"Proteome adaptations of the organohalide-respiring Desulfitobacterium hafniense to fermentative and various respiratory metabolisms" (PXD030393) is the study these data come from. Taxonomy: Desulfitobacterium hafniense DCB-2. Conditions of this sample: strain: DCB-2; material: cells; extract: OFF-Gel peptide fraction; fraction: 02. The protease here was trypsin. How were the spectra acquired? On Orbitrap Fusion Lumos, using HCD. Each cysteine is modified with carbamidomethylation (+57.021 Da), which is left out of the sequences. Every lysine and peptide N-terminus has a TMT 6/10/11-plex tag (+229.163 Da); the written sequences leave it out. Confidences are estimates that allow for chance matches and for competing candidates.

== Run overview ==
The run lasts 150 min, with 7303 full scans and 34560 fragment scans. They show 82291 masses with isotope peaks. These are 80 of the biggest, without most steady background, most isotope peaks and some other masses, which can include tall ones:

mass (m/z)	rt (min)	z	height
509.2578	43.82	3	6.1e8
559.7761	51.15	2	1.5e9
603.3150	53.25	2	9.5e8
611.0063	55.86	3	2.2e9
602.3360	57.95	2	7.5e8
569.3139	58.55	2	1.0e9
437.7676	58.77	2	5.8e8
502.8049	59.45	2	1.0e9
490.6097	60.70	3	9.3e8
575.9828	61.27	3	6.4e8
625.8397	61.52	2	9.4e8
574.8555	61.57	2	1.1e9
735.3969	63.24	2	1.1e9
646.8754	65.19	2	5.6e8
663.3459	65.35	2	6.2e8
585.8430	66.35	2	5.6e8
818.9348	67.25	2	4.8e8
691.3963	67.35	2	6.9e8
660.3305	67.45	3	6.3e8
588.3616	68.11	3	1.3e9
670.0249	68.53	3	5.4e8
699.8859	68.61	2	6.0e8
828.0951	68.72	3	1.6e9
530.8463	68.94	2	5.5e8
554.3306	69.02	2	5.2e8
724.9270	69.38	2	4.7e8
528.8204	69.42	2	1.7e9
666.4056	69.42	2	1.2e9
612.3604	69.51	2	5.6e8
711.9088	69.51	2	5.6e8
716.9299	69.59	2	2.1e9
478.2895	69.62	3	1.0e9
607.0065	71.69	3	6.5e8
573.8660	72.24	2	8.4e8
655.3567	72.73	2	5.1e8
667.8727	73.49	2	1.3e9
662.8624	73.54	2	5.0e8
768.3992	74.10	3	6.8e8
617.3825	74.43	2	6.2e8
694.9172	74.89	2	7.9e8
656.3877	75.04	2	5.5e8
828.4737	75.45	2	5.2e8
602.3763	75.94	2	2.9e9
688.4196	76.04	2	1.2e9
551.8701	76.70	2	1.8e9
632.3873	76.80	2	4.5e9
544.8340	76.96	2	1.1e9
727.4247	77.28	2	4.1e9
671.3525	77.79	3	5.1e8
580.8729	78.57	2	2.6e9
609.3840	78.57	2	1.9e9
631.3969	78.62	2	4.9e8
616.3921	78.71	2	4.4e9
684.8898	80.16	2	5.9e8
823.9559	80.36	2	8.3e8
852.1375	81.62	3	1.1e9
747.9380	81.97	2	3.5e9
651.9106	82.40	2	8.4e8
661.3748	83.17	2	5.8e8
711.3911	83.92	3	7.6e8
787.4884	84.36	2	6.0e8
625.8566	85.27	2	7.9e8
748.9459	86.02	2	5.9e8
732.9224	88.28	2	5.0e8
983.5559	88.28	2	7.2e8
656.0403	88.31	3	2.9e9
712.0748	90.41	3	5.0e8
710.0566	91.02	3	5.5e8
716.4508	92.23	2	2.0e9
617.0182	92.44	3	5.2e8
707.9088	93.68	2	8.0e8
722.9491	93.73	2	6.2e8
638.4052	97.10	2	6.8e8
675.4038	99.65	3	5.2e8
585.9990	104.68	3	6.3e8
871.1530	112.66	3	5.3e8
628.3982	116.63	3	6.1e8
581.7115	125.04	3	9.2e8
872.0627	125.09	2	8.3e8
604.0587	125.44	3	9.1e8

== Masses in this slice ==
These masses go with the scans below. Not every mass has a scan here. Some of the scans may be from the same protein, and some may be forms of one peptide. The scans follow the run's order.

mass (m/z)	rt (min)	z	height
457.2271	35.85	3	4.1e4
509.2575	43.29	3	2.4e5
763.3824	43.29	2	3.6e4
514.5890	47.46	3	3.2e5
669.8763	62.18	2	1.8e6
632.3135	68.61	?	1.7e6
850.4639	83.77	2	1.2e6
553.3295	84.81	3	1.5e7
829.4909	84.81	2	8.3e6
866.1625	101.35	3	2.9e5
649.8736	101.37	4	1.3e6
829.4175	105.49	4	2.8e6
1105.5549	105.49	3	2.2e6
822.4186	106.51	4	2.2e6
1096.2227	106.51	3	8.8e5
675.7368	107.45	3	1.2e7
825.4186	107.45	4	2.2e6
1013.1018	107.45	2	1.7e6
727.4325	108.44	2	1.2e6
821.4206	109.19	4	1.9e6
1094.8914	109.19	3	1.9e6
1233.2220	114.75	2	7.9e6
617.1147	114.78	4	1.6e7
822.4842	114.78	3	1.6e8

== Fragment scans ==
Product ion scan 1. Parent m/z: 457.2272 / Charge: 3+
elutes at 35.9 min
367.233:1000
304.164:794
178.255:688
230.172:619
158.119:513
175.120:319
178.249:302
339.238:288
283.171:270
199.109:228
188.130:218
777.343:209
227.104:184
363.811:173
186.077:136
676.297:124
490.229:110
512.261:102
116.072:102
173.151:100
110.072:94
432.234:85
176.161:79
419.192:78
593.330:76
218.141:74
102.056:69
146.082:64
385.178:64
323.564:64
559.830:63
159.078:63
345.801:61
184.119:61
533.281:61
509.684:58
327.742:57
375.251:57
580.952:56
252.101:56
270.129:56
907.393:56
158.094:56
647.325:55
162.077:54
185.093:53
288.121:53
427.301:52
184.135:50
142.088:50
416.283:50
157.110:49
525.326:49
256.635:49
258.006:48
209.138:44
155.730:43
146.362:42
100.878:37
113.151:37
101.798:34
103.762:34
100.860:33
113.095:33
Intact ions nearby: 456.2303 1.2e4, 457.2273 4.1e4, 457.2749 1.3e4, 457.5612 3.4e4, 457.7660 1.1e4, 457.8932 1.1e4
Fragment assignments: y1 (175.120), y2 (304.164), y3 (419.192), y4 (490.229), y6 (676.297), y7 (777.343), b1 (367.233), b1 2+ (184.119), b3 (593.330), y1-H2O (157.110), y1-NH3 (158.094), a1 (339.238), int(ETG) (288.121), int(PETG) (385.178), immonium E (102.056), immonium H (110.072), cleaved tag (230.172)
Interpretation: HPETGEADER (0.99)
Source protein: Elongation factor G (fusA, B8G1W3)

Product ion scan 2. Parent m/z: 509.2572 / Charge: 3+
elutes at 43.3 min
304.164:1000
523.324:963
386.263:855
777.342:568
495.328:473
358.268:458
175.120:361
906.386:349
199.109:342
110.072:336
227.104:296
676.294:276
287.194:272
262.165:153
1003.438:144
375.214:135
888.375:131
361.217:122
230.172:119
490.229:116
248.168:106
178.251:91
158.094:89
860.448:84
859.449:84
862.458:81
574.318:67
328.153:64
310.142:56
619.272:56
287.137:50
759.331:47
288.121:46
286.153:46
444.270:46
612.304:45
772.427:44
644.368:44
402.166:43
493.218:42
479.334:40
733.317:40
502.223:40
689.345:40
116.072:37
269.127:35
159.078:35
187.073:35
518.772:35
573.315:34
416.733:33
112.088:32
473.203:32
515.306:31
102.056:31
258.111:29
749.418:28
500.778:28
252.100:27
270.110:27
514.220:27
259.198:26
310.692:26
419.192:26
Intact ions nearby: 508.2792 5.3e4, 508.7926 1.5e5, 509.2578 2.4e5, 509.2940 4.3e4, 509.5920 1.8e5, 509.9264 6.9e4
Compared with scan 1, this peptide measures about 156.09 Da heavier. Shared peaks include scan 1's y1, y2, y3, y4, y6 and y7. Shifted by that mass, divided by the ion's charge: that scan's b1 to 523.324 (b3 here), b1 2+ to 262.165 (b3 2+ here), b3 to 749.418 (b5 here).
Fragment assignments: y1 (175.120), y2 (304.164), y3 (419.192), y4 (490.229), y5 (619.272), y5 2+ (310.142), y6 (676.294), y7 (777.342), y8 (906.386), y9 (1003.438), y9 2+ (502.223), b1 (287.194), b2 (386.263), b3 (523.324), b3 2+ (262.165), b4 2+ (310.692), b5 (749.418), b5 2+ (375.214), b8 2+ (518.772), y1-NH3 (158.094), y2-H2O (286.153), y2-NH3 (287.137), y3-NH3 (402.166), y4-NH3 (473.203), y7-H2O (759.331), y8-H2O (888.375), y9-H2O 2+ (493.218), b6-H2O 2+ (416.733), a1 (259.198), a2 (358.268), a3 (495.328), int(TG) (159.078), int(GE) (187.073), int(PE-CO) (199.109), int(PE) (227.104), int(GEA) (258.111), int(ETG-H2O) (270.110), int(ETG) (288.121), int(PET) (328.153), int(PETGE) (514.220), immonium E (102.056), immonium H (110.072), immonium R-NH3 (112.088), cleaved tag (230.172)
Interpretation: GVHPETGEADER (0.99)
Source protein: Elongation factor G (fusA, B8G1W3)

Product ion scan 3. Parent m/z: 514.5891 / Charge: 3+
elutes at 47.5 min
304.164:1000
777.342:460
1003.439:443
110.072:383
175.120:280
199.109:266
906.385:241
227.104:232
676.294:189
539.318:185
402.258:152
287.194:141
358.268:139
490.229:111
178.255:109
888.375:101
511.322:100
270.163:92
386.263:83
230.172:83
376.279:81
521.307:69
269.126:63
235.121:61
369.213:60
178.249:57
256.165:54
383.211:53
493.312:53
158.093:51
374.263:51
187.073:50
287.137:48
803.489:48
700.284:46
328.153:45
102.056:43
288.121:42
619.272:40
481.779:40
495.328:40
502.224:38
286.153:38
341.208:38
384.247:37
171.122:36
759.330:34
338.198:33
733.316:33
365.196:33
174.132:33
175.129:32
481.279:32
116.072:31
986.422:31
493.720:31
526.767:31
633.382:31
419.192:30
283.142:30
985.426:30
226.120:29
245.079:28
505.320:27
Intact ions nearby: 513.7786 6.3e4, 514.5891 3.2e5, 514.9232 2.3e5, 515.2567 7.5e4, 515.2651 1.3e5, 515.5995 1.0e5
Relative to scan 2, the neutral mass is about 16.00 Da heavier. Shared peaks include that scan's y3, y4, y5, y6, y7, y8, y9 and y9 2+. Moved by the same mass, divided by the ion's charge: that scan's b3 to 539.318, b3 2+ to 270.163, b5 2+ to 383.211, b8 2+ to 526.767.
Fragment assignments: y1 (175.120), y2 (304.164), y3 (419.192), y4 (490.229), y5 (619.272), y6 (676.294), y7 (777.342), y8 (906.385), y9 (1003.439), y9 2+ (502.224), b1 (287.194), b2 (386.263), b3 (539.318), b3 2+ (270.163), b5 2+ (383.211), b8 2+ (526.767), y1-NH3 (158.093), y2-H2O (286.153), y2-NH3 (287.137), y7-H2O (759.330), y8-H2O (888.375), y9-H2O (985.426), y9-NH3 (986.422), b3-H2O (521.307), a2 (358.268), a3 (511.322), int(GE) (187.073), int(PE-CO) (199.109), int(PE) (227.104), int(DE) (245.079), int(ETG) (288.121), int(PET) (328.153), immonium E (102.056), immonium H (110.072), cleaved tag (230.172)
Interpretation: GVH(ox)PETGEADER (0.65); or something else (0.35)
Source protein: Elongation factor G (fusA, B8G1W3), if the peptide is right

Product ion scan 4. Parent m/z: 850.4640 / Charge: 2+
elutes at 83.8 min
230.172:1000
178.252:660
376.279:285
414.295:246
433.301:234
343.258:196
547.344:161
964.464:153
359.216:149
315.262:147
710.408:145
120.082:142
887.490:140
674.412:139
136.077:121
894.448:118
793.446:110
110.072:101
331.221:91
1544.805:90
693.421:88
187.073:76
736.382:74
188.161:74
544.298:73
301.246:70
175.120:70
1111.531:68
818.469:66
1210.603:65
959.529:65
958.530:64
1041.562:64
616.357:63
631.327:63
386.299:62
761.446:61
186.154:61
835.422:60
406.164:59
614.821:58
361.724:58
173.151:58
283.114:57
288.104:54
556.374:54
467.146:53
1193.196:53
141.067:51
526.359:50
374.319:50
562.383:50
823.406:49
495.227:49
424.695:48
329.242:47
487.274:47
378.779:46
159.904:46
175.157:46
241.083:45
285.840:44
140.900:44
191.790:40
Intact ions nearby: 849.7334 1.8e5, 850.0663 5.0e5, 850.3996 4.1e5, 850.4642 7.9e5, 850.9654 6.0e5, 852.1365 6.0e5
Fragment assignments: y1 (376.279), b1 (359.216), b2 (487.274), b3 (544.298), b4 (631.327), b6 (835.422), b7 (964.464), b8 (1111.531), b9 (1210.603), a1 (331.221), immonium F (120.082), cleaved tag (230.172)
Interpretation: EQGSGFEFVNK (0.99)
Source protein: Elongation factor G (fusA, B8G1W3)

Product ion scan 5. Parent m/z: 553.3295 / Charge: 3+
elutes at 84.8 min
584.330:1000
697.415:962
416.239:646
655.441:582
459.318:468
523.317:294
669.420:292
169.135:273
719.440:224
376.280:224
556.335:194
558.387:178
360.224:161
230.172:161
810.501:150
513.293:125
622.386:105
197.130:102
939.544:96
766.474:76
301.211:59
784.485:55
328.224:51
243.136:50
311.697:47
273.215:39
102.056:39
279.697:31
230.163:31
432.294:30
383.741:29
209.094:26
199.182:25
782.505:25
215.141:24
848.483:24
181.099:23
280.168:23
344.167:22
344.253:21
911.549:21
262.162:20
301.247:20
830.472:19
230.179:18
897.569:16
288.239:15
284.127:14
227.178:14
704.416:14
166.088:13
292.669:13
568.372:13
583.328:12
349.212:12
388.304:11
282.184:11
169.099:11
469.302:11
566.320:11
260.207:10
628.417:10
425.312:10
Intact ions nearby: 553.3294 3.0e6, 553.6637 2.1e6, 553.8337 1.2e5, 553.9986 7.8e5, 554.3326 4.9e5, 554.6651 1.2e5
Fragment assignments: y1 (376.280), y2 (523.317), y2 2+ (262.162), y3 (622.386), y3 2+ (311.697), y4 (719.440), y4 2+ (360.224), y5 (848.483), b1 (301.211), b2 (416.239), b3 (513.293), b4 (584.330), b5 (697.415), b6 (810.501), b7 (939.544), y2-CH4SO (459.318), y2-CH4SO 2+ (230.163), y3-CH4SO (558.387), y3-CH4SO 2+ (279.697), y4-CH4SO (655.441), y4-CH4SO 2+ (328.224), y5-CH4SO (784.485), y5-H2O (830.472), y6-CH4SO (897.569), b4-H2O (566.320), a1 (273.215), a4 (556.335), a5 (669.420), a6 (782.505), a7 (911.549), int(PA) (169.099), int(PV-CO) (169.135), int(PV) (197.130), int(II-CO) (199.182), int(IE-CO) (215.141), int(II) (227.178), int(IE) (243.136), int(PAI) (282.184), int(DPA) (284.127), int(PVM(ox)) (344.167), immonium E (102.056), cleaved tag (230.172)
Interpretation: ADPAIIEPVM(ox)K (0.99)
Source protein: Elongation factor G (fusA, B8G1W3)

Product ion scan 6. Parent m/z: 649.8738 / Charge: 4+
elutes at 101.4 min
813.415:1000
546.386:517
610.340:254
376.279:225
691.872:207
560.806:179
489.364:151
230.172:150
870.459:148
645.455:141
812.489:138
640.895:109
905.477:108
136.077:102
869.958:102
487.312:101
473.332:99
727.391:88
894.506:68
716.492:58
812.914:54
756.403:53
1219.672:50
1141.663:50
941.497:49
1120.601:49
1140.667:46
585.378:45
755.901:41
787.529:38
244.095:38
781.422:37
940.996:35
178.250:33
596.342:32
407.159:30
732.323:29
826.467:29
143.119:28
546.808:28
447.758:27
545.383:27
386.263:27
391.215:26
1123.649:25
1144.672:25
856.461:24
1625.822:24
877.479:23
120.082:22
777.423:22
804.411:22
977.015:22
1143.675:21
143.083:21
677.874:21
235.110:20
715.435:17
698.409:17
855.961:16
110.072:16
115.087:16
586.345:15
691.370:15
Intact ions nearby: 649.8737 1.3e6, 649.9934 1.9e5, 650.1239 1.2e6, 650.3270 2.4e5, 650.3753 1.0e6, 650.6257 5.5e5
Fragment assignments: y1 (376.279), y2 (489.364), y3 (546.386), y4 (645.455), y5 (716.492), y6 (787.529), b4 (781.422), b4 2+ (391.215), b5 (894.506), b5 2+ (447.758), b7 (1120.601), b7 2+ (560.806), b8 (1219.672), b8 2+ (610.340), b9 2+ (691.872), b10 2+ (727.391), b11 2+ (755.901), b12 (1625.822), b12 2+ (813.415), b13 2+ (869.958), b14 2+ (905.477), b15 2+ (940.996), b5-NH3 (877.479), b12-H2O 2+ (804.411), int(AA-CO) (115.087), int(AA) (143.083), int(YA) (235.110), int(AGD) (244.095), int(YAGD) (407.159), immonium H (110.072), immonium Y (136.077), cleaved tag (230.172), b11 2+ iso1 (756.403), b13 2+ iso1 (870.459), b15 2+ iso1 (941.497)
Interpretation: HREEIPEVYAGDIAAAVGLK (0.99)
Source protein: Elongation factor G (fusA, B8G1W3)

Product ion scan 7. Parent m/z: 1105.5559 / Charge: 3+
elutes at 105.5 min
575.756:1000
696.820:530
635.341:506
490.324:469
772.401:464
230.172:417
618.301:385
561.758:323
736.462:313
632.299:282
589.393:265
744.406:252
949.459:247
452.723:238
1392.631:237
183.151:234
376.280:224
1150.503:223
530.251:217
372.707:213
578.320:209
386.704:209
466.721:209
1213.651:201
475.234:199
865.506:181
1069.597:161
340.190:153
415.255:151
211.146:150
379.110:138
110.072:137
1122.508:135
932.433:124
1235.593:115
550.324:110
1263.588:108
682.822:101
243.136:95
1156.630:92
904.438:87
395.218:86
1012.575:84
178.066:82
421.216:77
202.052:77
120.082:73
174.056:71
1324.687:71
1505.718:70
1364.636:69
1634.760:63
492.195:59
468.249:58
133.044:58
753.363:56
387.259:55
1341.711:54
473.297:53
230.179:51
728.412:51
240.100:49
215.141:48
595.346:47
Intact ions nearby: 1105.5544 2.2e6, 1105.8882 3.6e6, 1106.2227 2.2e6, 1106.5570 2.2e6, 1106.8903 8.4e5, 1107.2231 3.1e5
Fragment assignments: y1 (376.280), y2 (490.324), y3 (589.393), y4 (736.462), y5 (865.506), y6 (1012.575), y7 (1069.597), y8 (1156.630), y9 (1213.651), y10 (1341.711), b2 (415.255), b3 (578.320), b4 (635.341), b5 (772.401), b5 2+ (386.704), b6 (932.433), b6 2+ (466.721), b7 (1150.503), b7 2+ (575.756), b8 (1263.588), b8 2+ (632.299), b9 (1392.631), b9 2+ (696.820), b10 (1505.718), b10 2+ (753.363), b11 (1634.760), y2-NH3 (473.297), y10-NH3 (1324.687), a2 (387.259), a3 (550.324), a5 (744.406), a6 (904.438), a7 (1122.508), a8 (1235.593), a9 (1364.636), int(PL-CO) (183.151), int(PL) (211.146), int(IE-CO) (215.141), int(IE) (243.136), int(IEP) (340.190), int(CW(diox)) (379.110), int(PLEQ) (468.249), int(CW(diox)I) (492.195), immonium H (110.072), immonium F (120.082), immonium C(cam) (133.044), cleaved tag (230.172)
Interpretation: GQYGHCW(diox)IEIEPLEQGSGFEFVNK (0.90)
Source protein: Elongation factor G (fusA, B8G1W3)

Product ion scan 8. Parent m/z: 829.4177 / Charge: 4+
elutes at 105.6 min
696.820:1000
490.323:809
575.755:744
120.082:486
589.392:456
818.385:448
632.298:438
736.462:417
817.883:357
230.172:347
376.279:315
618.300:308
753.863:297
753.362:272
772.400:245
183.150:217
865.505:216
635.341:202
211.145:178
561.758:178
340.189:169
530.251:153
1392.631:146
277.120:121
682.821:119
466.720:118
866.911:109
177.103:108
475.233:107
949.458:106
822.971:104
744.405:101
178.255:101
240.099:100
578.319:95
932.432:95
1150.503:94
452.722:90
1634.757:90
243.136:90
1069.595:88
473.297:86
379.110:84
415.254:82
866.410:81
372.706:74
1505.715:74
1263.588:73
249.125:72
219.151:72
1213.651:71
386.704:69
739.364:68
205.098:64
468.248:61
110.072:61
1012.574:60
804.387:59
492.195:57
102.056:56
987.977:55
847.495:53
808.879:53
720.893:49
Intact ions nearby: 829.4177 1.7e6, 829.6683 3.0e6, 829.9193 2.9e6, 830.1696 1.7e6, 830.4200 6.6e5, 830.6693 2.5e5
Same neutral mass as scan 7, in a different charge state and at about the same time. Shared peaks include that scan's y1, y2, y3, y4, y5, y6, y7 and y9.
Fragment assignments: y1 (376.279), y2 (490.323), y3 (589.392), y4 (736.462), y5 (865.505), y6 (1012.574), y7 (1069.595), y9 (1213.651), b2 (415.254), b3 (578.319), b4 (635.341), b5 (772.400), b5 2+ (386.704), b6 (932.432), b6 2+ (466.720), b7 (1150.503), b7 2+ (575.755), b8 (1263.588), b8 2+ (632.298), b9 (1392.631), b9 2+ (696.820), b10 (1505.715), b10 2+ (753.362), b11 (1634.757), b11 2+ (817.883), b12 2+ (866.410), y2-NH3 (473.297), y5-H2O (847.495), b11-H2O 2+ (808.879), a5 (744.405), int(GF-CO) (177.103), int(PL-CO) (183.150), int(GF) (205.098), int(PL) (211.145), int(IE) (243.136), int(FE-CO) (249.125), int(FE) (277.120), int(IEP) (340.189), int(CW(diox)) (379.110), int(PLEQ) (468.248), int(CW(diox)I) (492.195), immonium E (102.056), immonium H (110.072), immonium F (120.082), cleaved tag (230.172), b10 2+ iso1 (753.863), b11 2+ iso1 (818.385), b12 2+ iso1 (866.911)
Interpretation: GQYGHCW(diox)IEIEPLEQGSGFEFVNK (0.90)
Source protein: Elongation factor G (fusA, B8G1W3)

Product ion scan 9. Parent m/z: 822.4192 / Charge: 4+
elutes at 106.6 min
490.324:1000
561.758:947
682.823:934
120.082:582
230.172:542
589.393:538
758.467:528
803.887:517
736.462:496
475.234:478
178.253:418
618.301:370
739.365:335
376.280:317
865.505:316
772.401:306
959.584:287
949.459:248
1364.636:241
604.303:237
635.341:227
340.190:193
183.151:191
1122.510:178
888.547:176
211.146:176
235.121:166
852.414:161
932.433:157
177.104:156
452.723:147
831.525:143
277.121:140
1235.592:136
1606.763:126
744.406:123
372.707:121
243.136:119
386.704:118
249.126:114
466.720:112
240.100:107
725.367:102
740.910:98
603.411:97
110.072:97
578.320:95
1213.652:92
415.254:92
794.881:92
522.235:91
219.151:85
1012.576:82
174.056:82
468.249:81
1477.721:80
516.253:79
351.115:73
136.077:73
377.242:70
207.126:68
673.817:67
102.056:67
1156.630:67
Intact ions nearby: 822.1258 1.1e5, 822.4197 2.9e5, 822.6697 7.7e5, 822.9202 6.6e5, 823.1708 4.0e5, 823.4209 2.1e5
Against scan 8, the neutral mass is about 27.99 Da lighter. Shared peaks include that scan's b6 2+, y1, y2, y3, y4, y5, y6 and y9. Moved by the same mass, divided by the ion's charge: that scan's b7 to 1122.510, b7 2+ to 561.758, b8 to 1235.592, b8 2+ to 618.301, b9 to 1364.636.
Fragment assignments: y1 (376.280), y2 (490.324), y3 (589.393), y4 (736.462), y5 (865.505), y6 (1012.576), y8 (1156.630), y9 (1213.652), b2 (415.254), b3 (578.320), b4 (635.341), b5 (772.401), b5 2+ (386.704), b6 (932.433), b6 2+ (466.720), b7 (1122.510), b7 2+ (561.758), b8 (1235.592), b8 2+ (618.301), b9 (1364.636), b9 2+ (682.823), b10 (1477.721), b10 2+ (739.365), b11 (1606.763), b11 2+ (803.887), b12 2+ (852.414), b9-H2O 2+ (673.817), b11-H2O 2+ (794.881), a5 (744.406), int(PL-CO) (183.151), int(PL) (211.146), int(IE) (243.136), int(FE-CO) (249.126), int(FE) (277.121), int(IEP) (340.190), int(CW(kyn)) (351.115), int(PLEQ) (468.249), immonium E (102.056), immonium H (110.072), immonium F (120.082), immonium Y (136.077), cleaved tag (230.172)
Interpretation: GQYGHCW(kyn)IEIEPLEQGSGFEFVNK (0.90)
Source protein: Elongation factor G (fusA, B8G1W3)

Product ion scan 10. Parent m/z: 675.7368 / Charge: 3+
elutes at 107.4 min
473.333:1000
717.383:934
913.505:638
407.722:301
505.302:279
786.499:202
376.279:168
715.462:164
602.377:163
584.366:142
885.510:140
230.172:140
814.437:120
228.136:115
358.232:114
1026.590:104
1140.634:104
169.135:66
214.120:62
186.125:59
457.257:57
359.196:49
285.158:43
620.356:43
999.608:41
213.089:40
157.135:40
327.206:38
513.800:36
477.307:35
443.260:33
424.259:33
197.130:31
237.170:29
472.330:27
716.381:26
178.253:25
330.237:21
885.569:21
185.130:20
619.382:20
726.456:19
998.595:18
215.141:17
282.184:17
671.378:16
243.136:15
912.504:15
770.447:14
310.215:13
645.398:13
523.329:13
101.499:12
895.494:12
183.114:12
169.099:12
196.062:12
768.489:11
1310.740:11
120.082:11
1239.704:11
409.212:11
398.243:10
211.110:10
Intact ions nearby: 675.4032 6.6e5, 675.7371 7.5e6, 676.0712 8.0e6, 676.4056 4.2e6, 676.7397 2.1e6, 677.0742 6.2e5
Fragment assignments: y1 (376.279), y2 (473.333), y2 2+ (237.170), y3 (602.377), y4 (715.462), y5 (786.499), y6 (885.569), y7 (999.608), b1 (358.232), b2 (505.302), b4 (717.383), b5 (814.437), b6 (913.505), b7 (1026.590), b8 (1140.634), b9 (1239.704), b10 (1310.740), y3-H2O (584.366), y5-H2O (768.489), b6-H2O (895.494), a1 (330.237), a2 (477.307), a6 (885.510), a7 (998.595), int(AI-CO) (157.135), int(PV-CO) (169.135), int(AI) (185.130), int(NV-CO) (186.125), int(PV) (197.130), int(PD) (213.089), int(NV) (214.120), int(IE-CO) (215.141), int(IN) (228.136), int(IE) (243.136), int(NVA) (285.158), int(PVI) (310.215), int(VIN) (327.206), int(INVA) (398.243), int(PDPV) (409.212), int(PVIN) (424.259), int(PVINV) (523.329), immonium F (120.082), cleaved tag (230.172)
Interpretation: QFPDPVINVAIEPK (0.99)
Source protein: Elongation factor G (fusA, B8G1W3)

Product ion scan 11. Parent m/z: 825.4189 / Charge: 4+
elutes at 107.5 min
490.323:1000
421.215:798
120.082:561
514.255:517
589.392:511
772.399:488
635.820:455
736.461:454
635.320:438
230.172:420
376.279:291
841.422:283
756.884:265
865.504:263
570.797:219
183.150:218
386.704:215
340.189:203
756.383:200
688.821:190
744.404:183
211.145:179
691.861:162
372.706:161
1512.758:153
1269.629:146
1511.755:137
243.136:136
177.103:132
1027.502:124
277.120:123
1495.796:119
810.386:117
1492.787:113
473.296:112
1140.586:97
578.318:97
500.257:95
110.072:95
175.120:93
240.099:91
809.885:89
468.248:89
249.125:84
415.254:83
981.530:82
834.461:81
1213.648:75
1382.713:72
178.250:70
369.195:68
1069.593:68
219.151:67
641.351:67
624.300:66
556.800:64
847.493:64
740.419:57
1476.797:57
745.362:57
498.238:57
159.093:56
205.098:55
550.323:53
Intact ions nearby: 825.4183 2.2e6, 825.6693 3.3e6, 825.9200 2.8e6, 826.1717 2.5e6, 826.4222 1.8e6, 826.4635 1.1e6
Compared with scan 9, the neutral mass is about 12.00 Da heavier. The peaks in common include scan 9's b5, b5 2+, y1, y2, y3, y4, y5 and y9. Moved by the same mass, divided by the ion's charge: that scan's b8 2+ to 624.300, b9 2+ to 688.821, b10 2+ to 745.362, b11 2+ to 809.885.
Fragment assignments: y1 (376.279), y2 (490.323), y3 (589.392), y4 (736.461), y5 (865.504), y7 (1069.593), y9 (1213.648), b2 (415.254), b3 (578.318), b5 (772.399), b5 2+ (386.704), b8 2+ (624.300), b9 2+ (688.821), b10 2+ (745.362), b11 2+ (809.885), y2-NH3 (473.296), y5-H2O (847.493), a3 (550.323), a5 (744.404), int(IEP) (340.189), int(PLEQ) (468.248), immonium H (110.072), immonium F (120.082), immonium W (159.093), cleaved tag (230.172), b11 2+ iso1 (810.386)
Interpretation: GQYGHCW(ox)IEIEPLEQGSGFEFVNK (0.75); or something else (0.25)
Source protein: Elongation factor G (fusA, B8G1W3), if the peptide is right

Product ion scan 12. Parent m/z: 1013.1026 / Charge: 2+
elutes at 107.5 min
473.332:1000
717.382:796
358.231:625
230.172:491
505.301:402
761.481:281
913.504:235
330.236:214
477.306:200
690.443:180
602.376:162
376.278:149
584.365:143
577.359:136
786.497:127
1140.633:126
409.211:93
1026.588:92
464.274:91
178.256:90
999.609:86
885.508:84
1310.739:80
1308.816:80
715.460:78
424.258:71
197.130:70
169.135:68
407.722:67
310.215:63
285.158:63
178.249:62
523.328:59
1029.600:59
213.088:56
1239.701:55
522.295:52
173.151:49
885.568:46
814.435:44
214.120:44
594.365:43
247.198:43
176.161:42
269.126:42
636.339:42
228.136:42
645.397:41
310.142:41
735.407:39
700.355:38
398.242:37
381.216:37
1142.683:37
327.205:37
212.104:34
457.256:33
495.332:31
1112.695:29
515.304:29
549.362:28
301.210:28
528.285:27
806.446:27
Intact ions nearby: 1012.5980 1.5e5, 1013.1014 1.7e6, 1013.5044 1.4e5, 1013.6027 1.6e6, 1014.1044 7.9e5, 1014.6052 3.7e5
Same neutral mass as scan 10, at another charge and at about the same time. Recurring here: scan 10's b10, y1, y2, y3, y4, y5, y6 and y7.
Fragment assignments: y1 (376.278), y2 (473.332), y3 (602.376), y4 (715.460), y5 (786.497), y6 (885.568), y7 (999.609), y8 (1112.695), y10 (1308.816), b1 (358.231), b2 (505.301), b4 (717.382), b5 (814.435), b6 (913.504), b7 (1026.588), b8 (1140.633), b9 (1239.701), b10 (1310.739), y3-H2O (584.365), b4-NH3 (700.355), a1 (330.236), a2 (477.306), a6 (885.508), int(PV-CO) (169.135), int(PV) (197.130), int(PD) (213.088), int(NV) (214.120), int(IN) (228.136), int(NVA) (285.158), int(PDP) (310.142), int(PVI) (310.215), int(VIN) (327.205), int(INVA) (398.242), int(PDPV) (409.211), int(PVIN) (424.258), int(PDPVI) (522.295), int(PVINV) (523.328), int(PVINVA) (594.365), int(PDPVIN) (636.339), cleaved tag (230.172)
Interpretation: QFPDPVINVAIEPK (0.99)
Source protein: Elongation factor G (fusA, B8G1W3)

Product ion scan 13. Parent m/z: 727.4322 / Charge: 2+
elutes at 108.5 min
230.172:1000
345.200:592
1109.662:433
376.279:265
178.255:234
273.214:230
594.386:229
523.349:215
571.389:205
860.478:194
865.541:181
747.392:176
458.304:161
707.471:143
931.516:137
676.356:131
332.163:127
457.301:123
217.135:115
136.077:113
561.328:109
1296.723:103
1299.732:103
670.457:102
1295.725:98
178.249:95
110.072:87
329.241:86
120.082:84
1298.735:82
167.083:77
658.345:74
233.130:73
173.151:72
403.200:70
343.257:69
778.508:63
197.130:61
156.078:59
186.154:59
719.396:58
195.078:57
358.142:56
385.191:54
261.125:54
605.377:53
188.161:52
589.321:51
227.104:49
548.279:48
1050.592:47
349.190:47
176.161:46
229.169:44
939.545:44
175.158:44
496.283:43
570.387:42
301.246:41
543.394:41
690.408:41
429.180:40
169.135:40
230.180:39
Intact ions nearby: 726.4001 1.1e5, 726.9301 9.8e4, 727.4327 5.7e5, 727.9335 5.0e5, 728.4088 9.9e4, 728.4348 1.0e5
Fragment assignments: y1 (376.279), y2 (523.349), y3 (594.386), y4 (707.471), y5 (778.508), y6 (865.541), y8 (1109.662), b1 (345.200), b3 (589.321), b4 (676.356), b5 (747.392), b6 (860.478), b7 (931.516), b4-H2O (658.345), a3 (561.328), a5 (719.396), int(PFS) (332.163), int(PFSA) (403.200), immonium F (120.082), cleaved tag (230.172)
Interpretation: DPFSALAFK (0.99)
Source protein: Elongation factor G (fusA, B8G1W3)

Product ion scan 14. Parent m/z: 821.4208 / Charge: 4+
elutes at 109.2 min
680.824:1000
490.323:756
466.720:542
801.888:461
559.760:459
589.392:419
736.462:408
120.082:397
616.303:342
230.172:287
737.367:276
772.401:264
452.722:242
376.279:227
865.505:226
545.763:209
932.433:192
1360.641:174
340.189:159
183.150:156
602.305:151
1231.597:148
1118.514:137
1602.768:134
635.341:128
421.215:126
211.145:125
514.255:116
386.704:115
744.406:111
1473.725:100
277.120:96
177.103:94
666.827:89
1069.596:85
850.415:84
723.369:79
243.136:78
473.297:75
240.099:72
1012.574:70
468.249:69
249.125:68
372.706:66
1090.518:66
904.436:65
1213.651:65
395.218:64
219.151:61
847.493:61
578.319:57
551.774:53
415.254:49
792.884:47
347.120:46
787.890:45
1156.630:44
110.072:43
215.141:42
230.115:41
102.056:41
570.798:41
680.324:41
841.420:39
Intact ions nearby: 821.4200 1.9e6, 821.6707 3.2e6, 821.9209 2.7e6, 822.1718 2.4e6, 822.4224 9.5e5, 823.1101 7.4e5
Compared with scan 9, the neutral mass is about 3.99 Da lighter. Shared peaks include that scan's y1, y2, y3, y4, y5, y6, y8 and y9. Shifted by that mass, divided by the ion's charge: scan 9's b7 to 1118.514, b7 2+ to 559.760, b8 to 1231.597, b8 2+ to 616.303, b9 to 1360.641.
Fragment assignments: y1 (376.279), y2 (490.323), y3 (589.392), y4 (736.462), y5 (865.505), y6 (1012.574), y7 (1069.596), y8 (1156.630), y9 (1213.651), b2 (415.254), b3 (578.319), b4 (635.341), b5 (772.401), b5 2+ (386.704), b6 (932.433), b6 2+ (466.720), b7 (1118.514), b7 2+ (559.760), b8 (1231.597), b8 2+ (616.303), b9 (1360.641), b9 2+ (680.824), b10 (1473.725), b10 2+ (737.367), b11 (1602.768), b11 2+ (801.888), b12 2+ (850.415), y2-NH3 (473.297), y5-H2O (847.493), b11-H2O 2+ (792.884), a5 (744.406), a6 (904.436), a7 (1090.518), int(PL-CO) (183.150), int(PL) (211.145), int(IE-CO) (215.141), int(IE) (243.136), int(FE-CO) (249.125), int(FE) (277.120), int(IEP) (340.189), int(CW) (347.120), int(PLEQ) (468.249), immonium E (102.056), immonium H (110.072), immonium F (120.082), cleaved tag (230.172)
Interpretation: GQYGHCWIEIEPLEQGSGFEFVNK (0.99)
Source protein: Elongation factor G (fusA, B8G1W3)

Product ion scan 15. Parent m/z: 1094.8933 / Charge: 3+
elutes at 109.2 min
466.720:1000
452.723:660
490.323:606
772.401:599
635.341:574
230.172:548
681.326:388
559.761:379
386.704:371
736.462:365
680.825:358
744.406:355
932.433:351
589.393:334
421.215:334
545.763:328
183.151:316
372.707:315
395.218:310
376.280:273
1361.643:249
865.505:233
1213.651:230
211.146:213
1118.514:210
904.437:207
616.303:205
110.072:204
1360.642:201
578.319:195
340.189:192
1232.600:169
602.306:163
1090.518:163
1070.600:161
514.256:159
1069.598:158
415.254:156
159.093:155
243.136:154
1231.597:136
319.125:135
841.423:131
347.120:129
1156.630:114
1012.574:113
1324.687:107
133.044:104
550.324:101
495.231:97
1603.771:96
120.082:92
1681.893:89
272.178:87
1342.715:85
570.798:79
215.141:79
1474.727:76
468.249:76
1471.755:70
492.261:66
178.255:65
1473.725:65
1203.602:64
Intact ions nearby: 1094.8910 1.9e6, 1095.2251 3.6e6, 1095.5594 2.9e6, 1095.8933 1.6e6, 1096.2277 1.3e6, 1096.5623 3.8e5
The same neutral mass as scan 14, in a different charge state and at about the same time. The peaks in common include that scan's y2, y3, y4, y5, y6, y7, y8 and y9.
Fragment assignments: y1 (376.280), y2 (490.323), y3 (589.393), y4 (736.462), y5 (865.505), y6 (1012.574), y7 (1069.598), y8 (1156.630), y9 (1213.651), b2 (415.254), b3 (578.319), b4 (635.341), b5 (772.401), b5 2+ (386.704), b6 (932.433), b6 2+ (466.720), b7 (1118.514), b7 2+ (559.761), b8 (1231.597), b8 2+ (616.303), b9 (1360.642), b9 2+ (680.825), b10 (1473.725), y10-NH3 (1324.687), a3 (550.324), a5 (744.406), a6 (904.437), a7 (1090.518), a8 (1203.602), int(PL-CO) (183.151), int(PL) (211.146), int(IE-CO) (215.141), int(IE) (243.136), int(CW-CO) (319.125), int(IEP) (340.189), int(CW) (347.120), int(PLEQ) (468.249), immonium H (110.072), immonium F (120.082), immonium C(cam) (133.044), immonium W (159.093), cleaved tag (230.172), b9 2+ iso1 (681.326), y7 iso1 (1070.600), b8 iso1 (1232.600), b9 iso1 (1361.643), b10 iso1 (1474.727)
Interpretation: GQYGHCWIEIEPLEQGSGFEFVNK (0.99)
Source protein: Elongation factor G (fusA, B8G1W3)

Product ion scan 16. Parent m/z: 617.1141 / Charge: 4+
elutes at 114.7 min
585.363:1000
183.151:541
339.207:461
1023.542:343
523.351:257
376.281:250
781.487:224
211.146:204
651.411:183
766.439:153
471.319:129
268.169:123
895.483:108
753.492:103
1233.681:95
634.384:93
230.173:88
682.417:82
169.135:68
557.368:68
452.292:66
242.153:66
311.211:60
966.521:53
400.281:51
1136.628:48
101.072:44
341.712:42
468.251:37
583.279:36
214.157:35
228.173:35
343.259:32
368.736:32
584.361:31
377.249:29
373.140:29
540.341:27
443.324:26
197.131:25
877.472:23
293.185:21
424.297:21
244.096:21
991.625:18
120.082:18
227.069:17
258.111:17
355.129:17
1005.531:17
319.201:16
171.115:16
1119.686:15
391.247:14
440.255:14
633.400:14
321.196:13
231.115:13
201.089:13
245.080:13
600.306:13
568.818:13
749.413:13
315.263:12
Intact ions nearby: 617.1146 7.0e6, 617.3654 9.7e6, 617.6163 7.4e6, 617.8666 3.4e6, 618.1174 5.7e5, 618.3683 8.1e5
Fragment assignments: y1 (376.281), y2 (523.351), y3 (651.411), y4 (766.439), y5 (895.483), y6 (966.521), y7 (1023.542), y8 (1136.628), y8 2+ (568.818), y9 (1233.681), b1 (343.259), b2 (400.281), b3 (471.319), b4 (585.363), b5 (682.417), b6 (781.487), b8 (991.625), b9 (1119.686), y3-H2O (633.400), y3-NH3 (634.384), y4-NH3 (749.413), y5-H2O (877.472), y7-H2O (1005.531), a1 (315.263), a3 (443.324), a4 (557.368), a6 (753.492), int(PV-CO) (169.135), int(IG) (171.115), int(PI-CO) (183.151), int(PV) (197.131), int(AE) (201.089), int(PI) (211.146), int(IQ-CO) (214.157), int(ED-H2O) (227.069), int(IQ) (242.153), int(DQ) (244.096), int(ED) (245.080), int(GAE) (258.111), int(PIG) (268.169), int(PIQ) (339.207), int(EDQ-H2O) (355.129), int(EDQ) (373.140), int(PIQI) (452.292), int(PIGAE) (468.251), int(PIGAED) (583.279), immonium Q (101.072), immonium F (120.082), cleaved tag (230.173)
Interpretation: LGANPVPIQIPIGAEDQFK (0.99)
Source protein: Elongation factor G (fusA, B8G1W3)

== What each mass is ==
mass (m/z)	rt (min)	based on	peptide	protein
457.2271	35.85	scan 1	HPETGEADER	fusA
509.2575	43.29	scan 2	GVHPETGEADER	fusA
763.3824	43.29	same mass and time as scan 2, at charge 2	GVHPETGEADER	fusA
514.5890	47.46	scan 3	GVH(ox)PETGEADER (uncertain)	fusA, if the peptide is right
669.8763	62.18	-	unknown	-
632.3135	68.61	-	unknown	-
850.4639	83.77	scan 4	EQGSGFEFVNK	fusA
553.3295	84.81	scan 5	ADPAIIEPVM(ox)K	fusA
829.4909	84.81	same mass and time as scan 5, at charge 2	ADPAIIEPVM(ox)K	fusA
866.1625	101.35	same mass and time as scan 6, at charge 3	HREEIPEVYAGDIAAAVGLK	fusA
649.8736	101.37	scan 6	HREEIPEVYAGDIAAAVGLK	fusA
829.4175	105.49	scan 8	GQYGHCW(diox)IEIEPLEQGSGFEFVNK	fusA
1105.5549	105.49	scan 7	GQYGHCW(diox)IEIEPLEQGSGFEFVNK	fusA
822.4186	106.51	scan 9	GQYGHCW(kyn)IEIEPLEQGSGFEFVNK	fusA
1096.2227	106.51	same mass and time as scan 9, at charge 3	GQYGHCW(kyn)IEIEPLEQGSGFEFVNK	fusA
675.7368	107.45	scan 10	QFPDPVINVAIEPK	fusA
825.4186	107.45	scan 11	GQYGHCW(ox)IEIEPLEQGSGFEFVNK (uncertain)	fusA, if the peptide is right
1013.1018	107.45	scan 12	QFPDPVINVAIEPK	fusA
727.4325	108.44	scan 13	DPFSALAFK	fusA
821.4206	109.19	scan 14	GQYGHCWIEIEPLEQGSGFEFVNK	fusA
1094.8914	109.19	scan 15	GQYGHCWIEIEPLEQGSGFEFVNK	fusA
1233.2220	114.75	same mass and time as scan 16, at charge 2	LGANPVPIQIPIGAEDQFK	fusA
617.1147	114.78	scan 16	LGANPVPIQIPIGAEDQFK	fusA
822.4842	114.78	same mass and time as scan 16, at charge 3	LGANPVPIQIPIGAEDQFK	fusA

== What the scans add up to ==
- Scans 1, 2, 4, 5, 6, 7, 8, 9, 10, 12, 13, 14, 15 and 16: 9 peptides of Elongation factor G (fusA, B8G1W3). These scans cover residues 155-173, 289-300, 306-314, 361-380, 401-414, 503-526 and 595-605 of its 692 residues. Scans 3 and 11 may belong here too.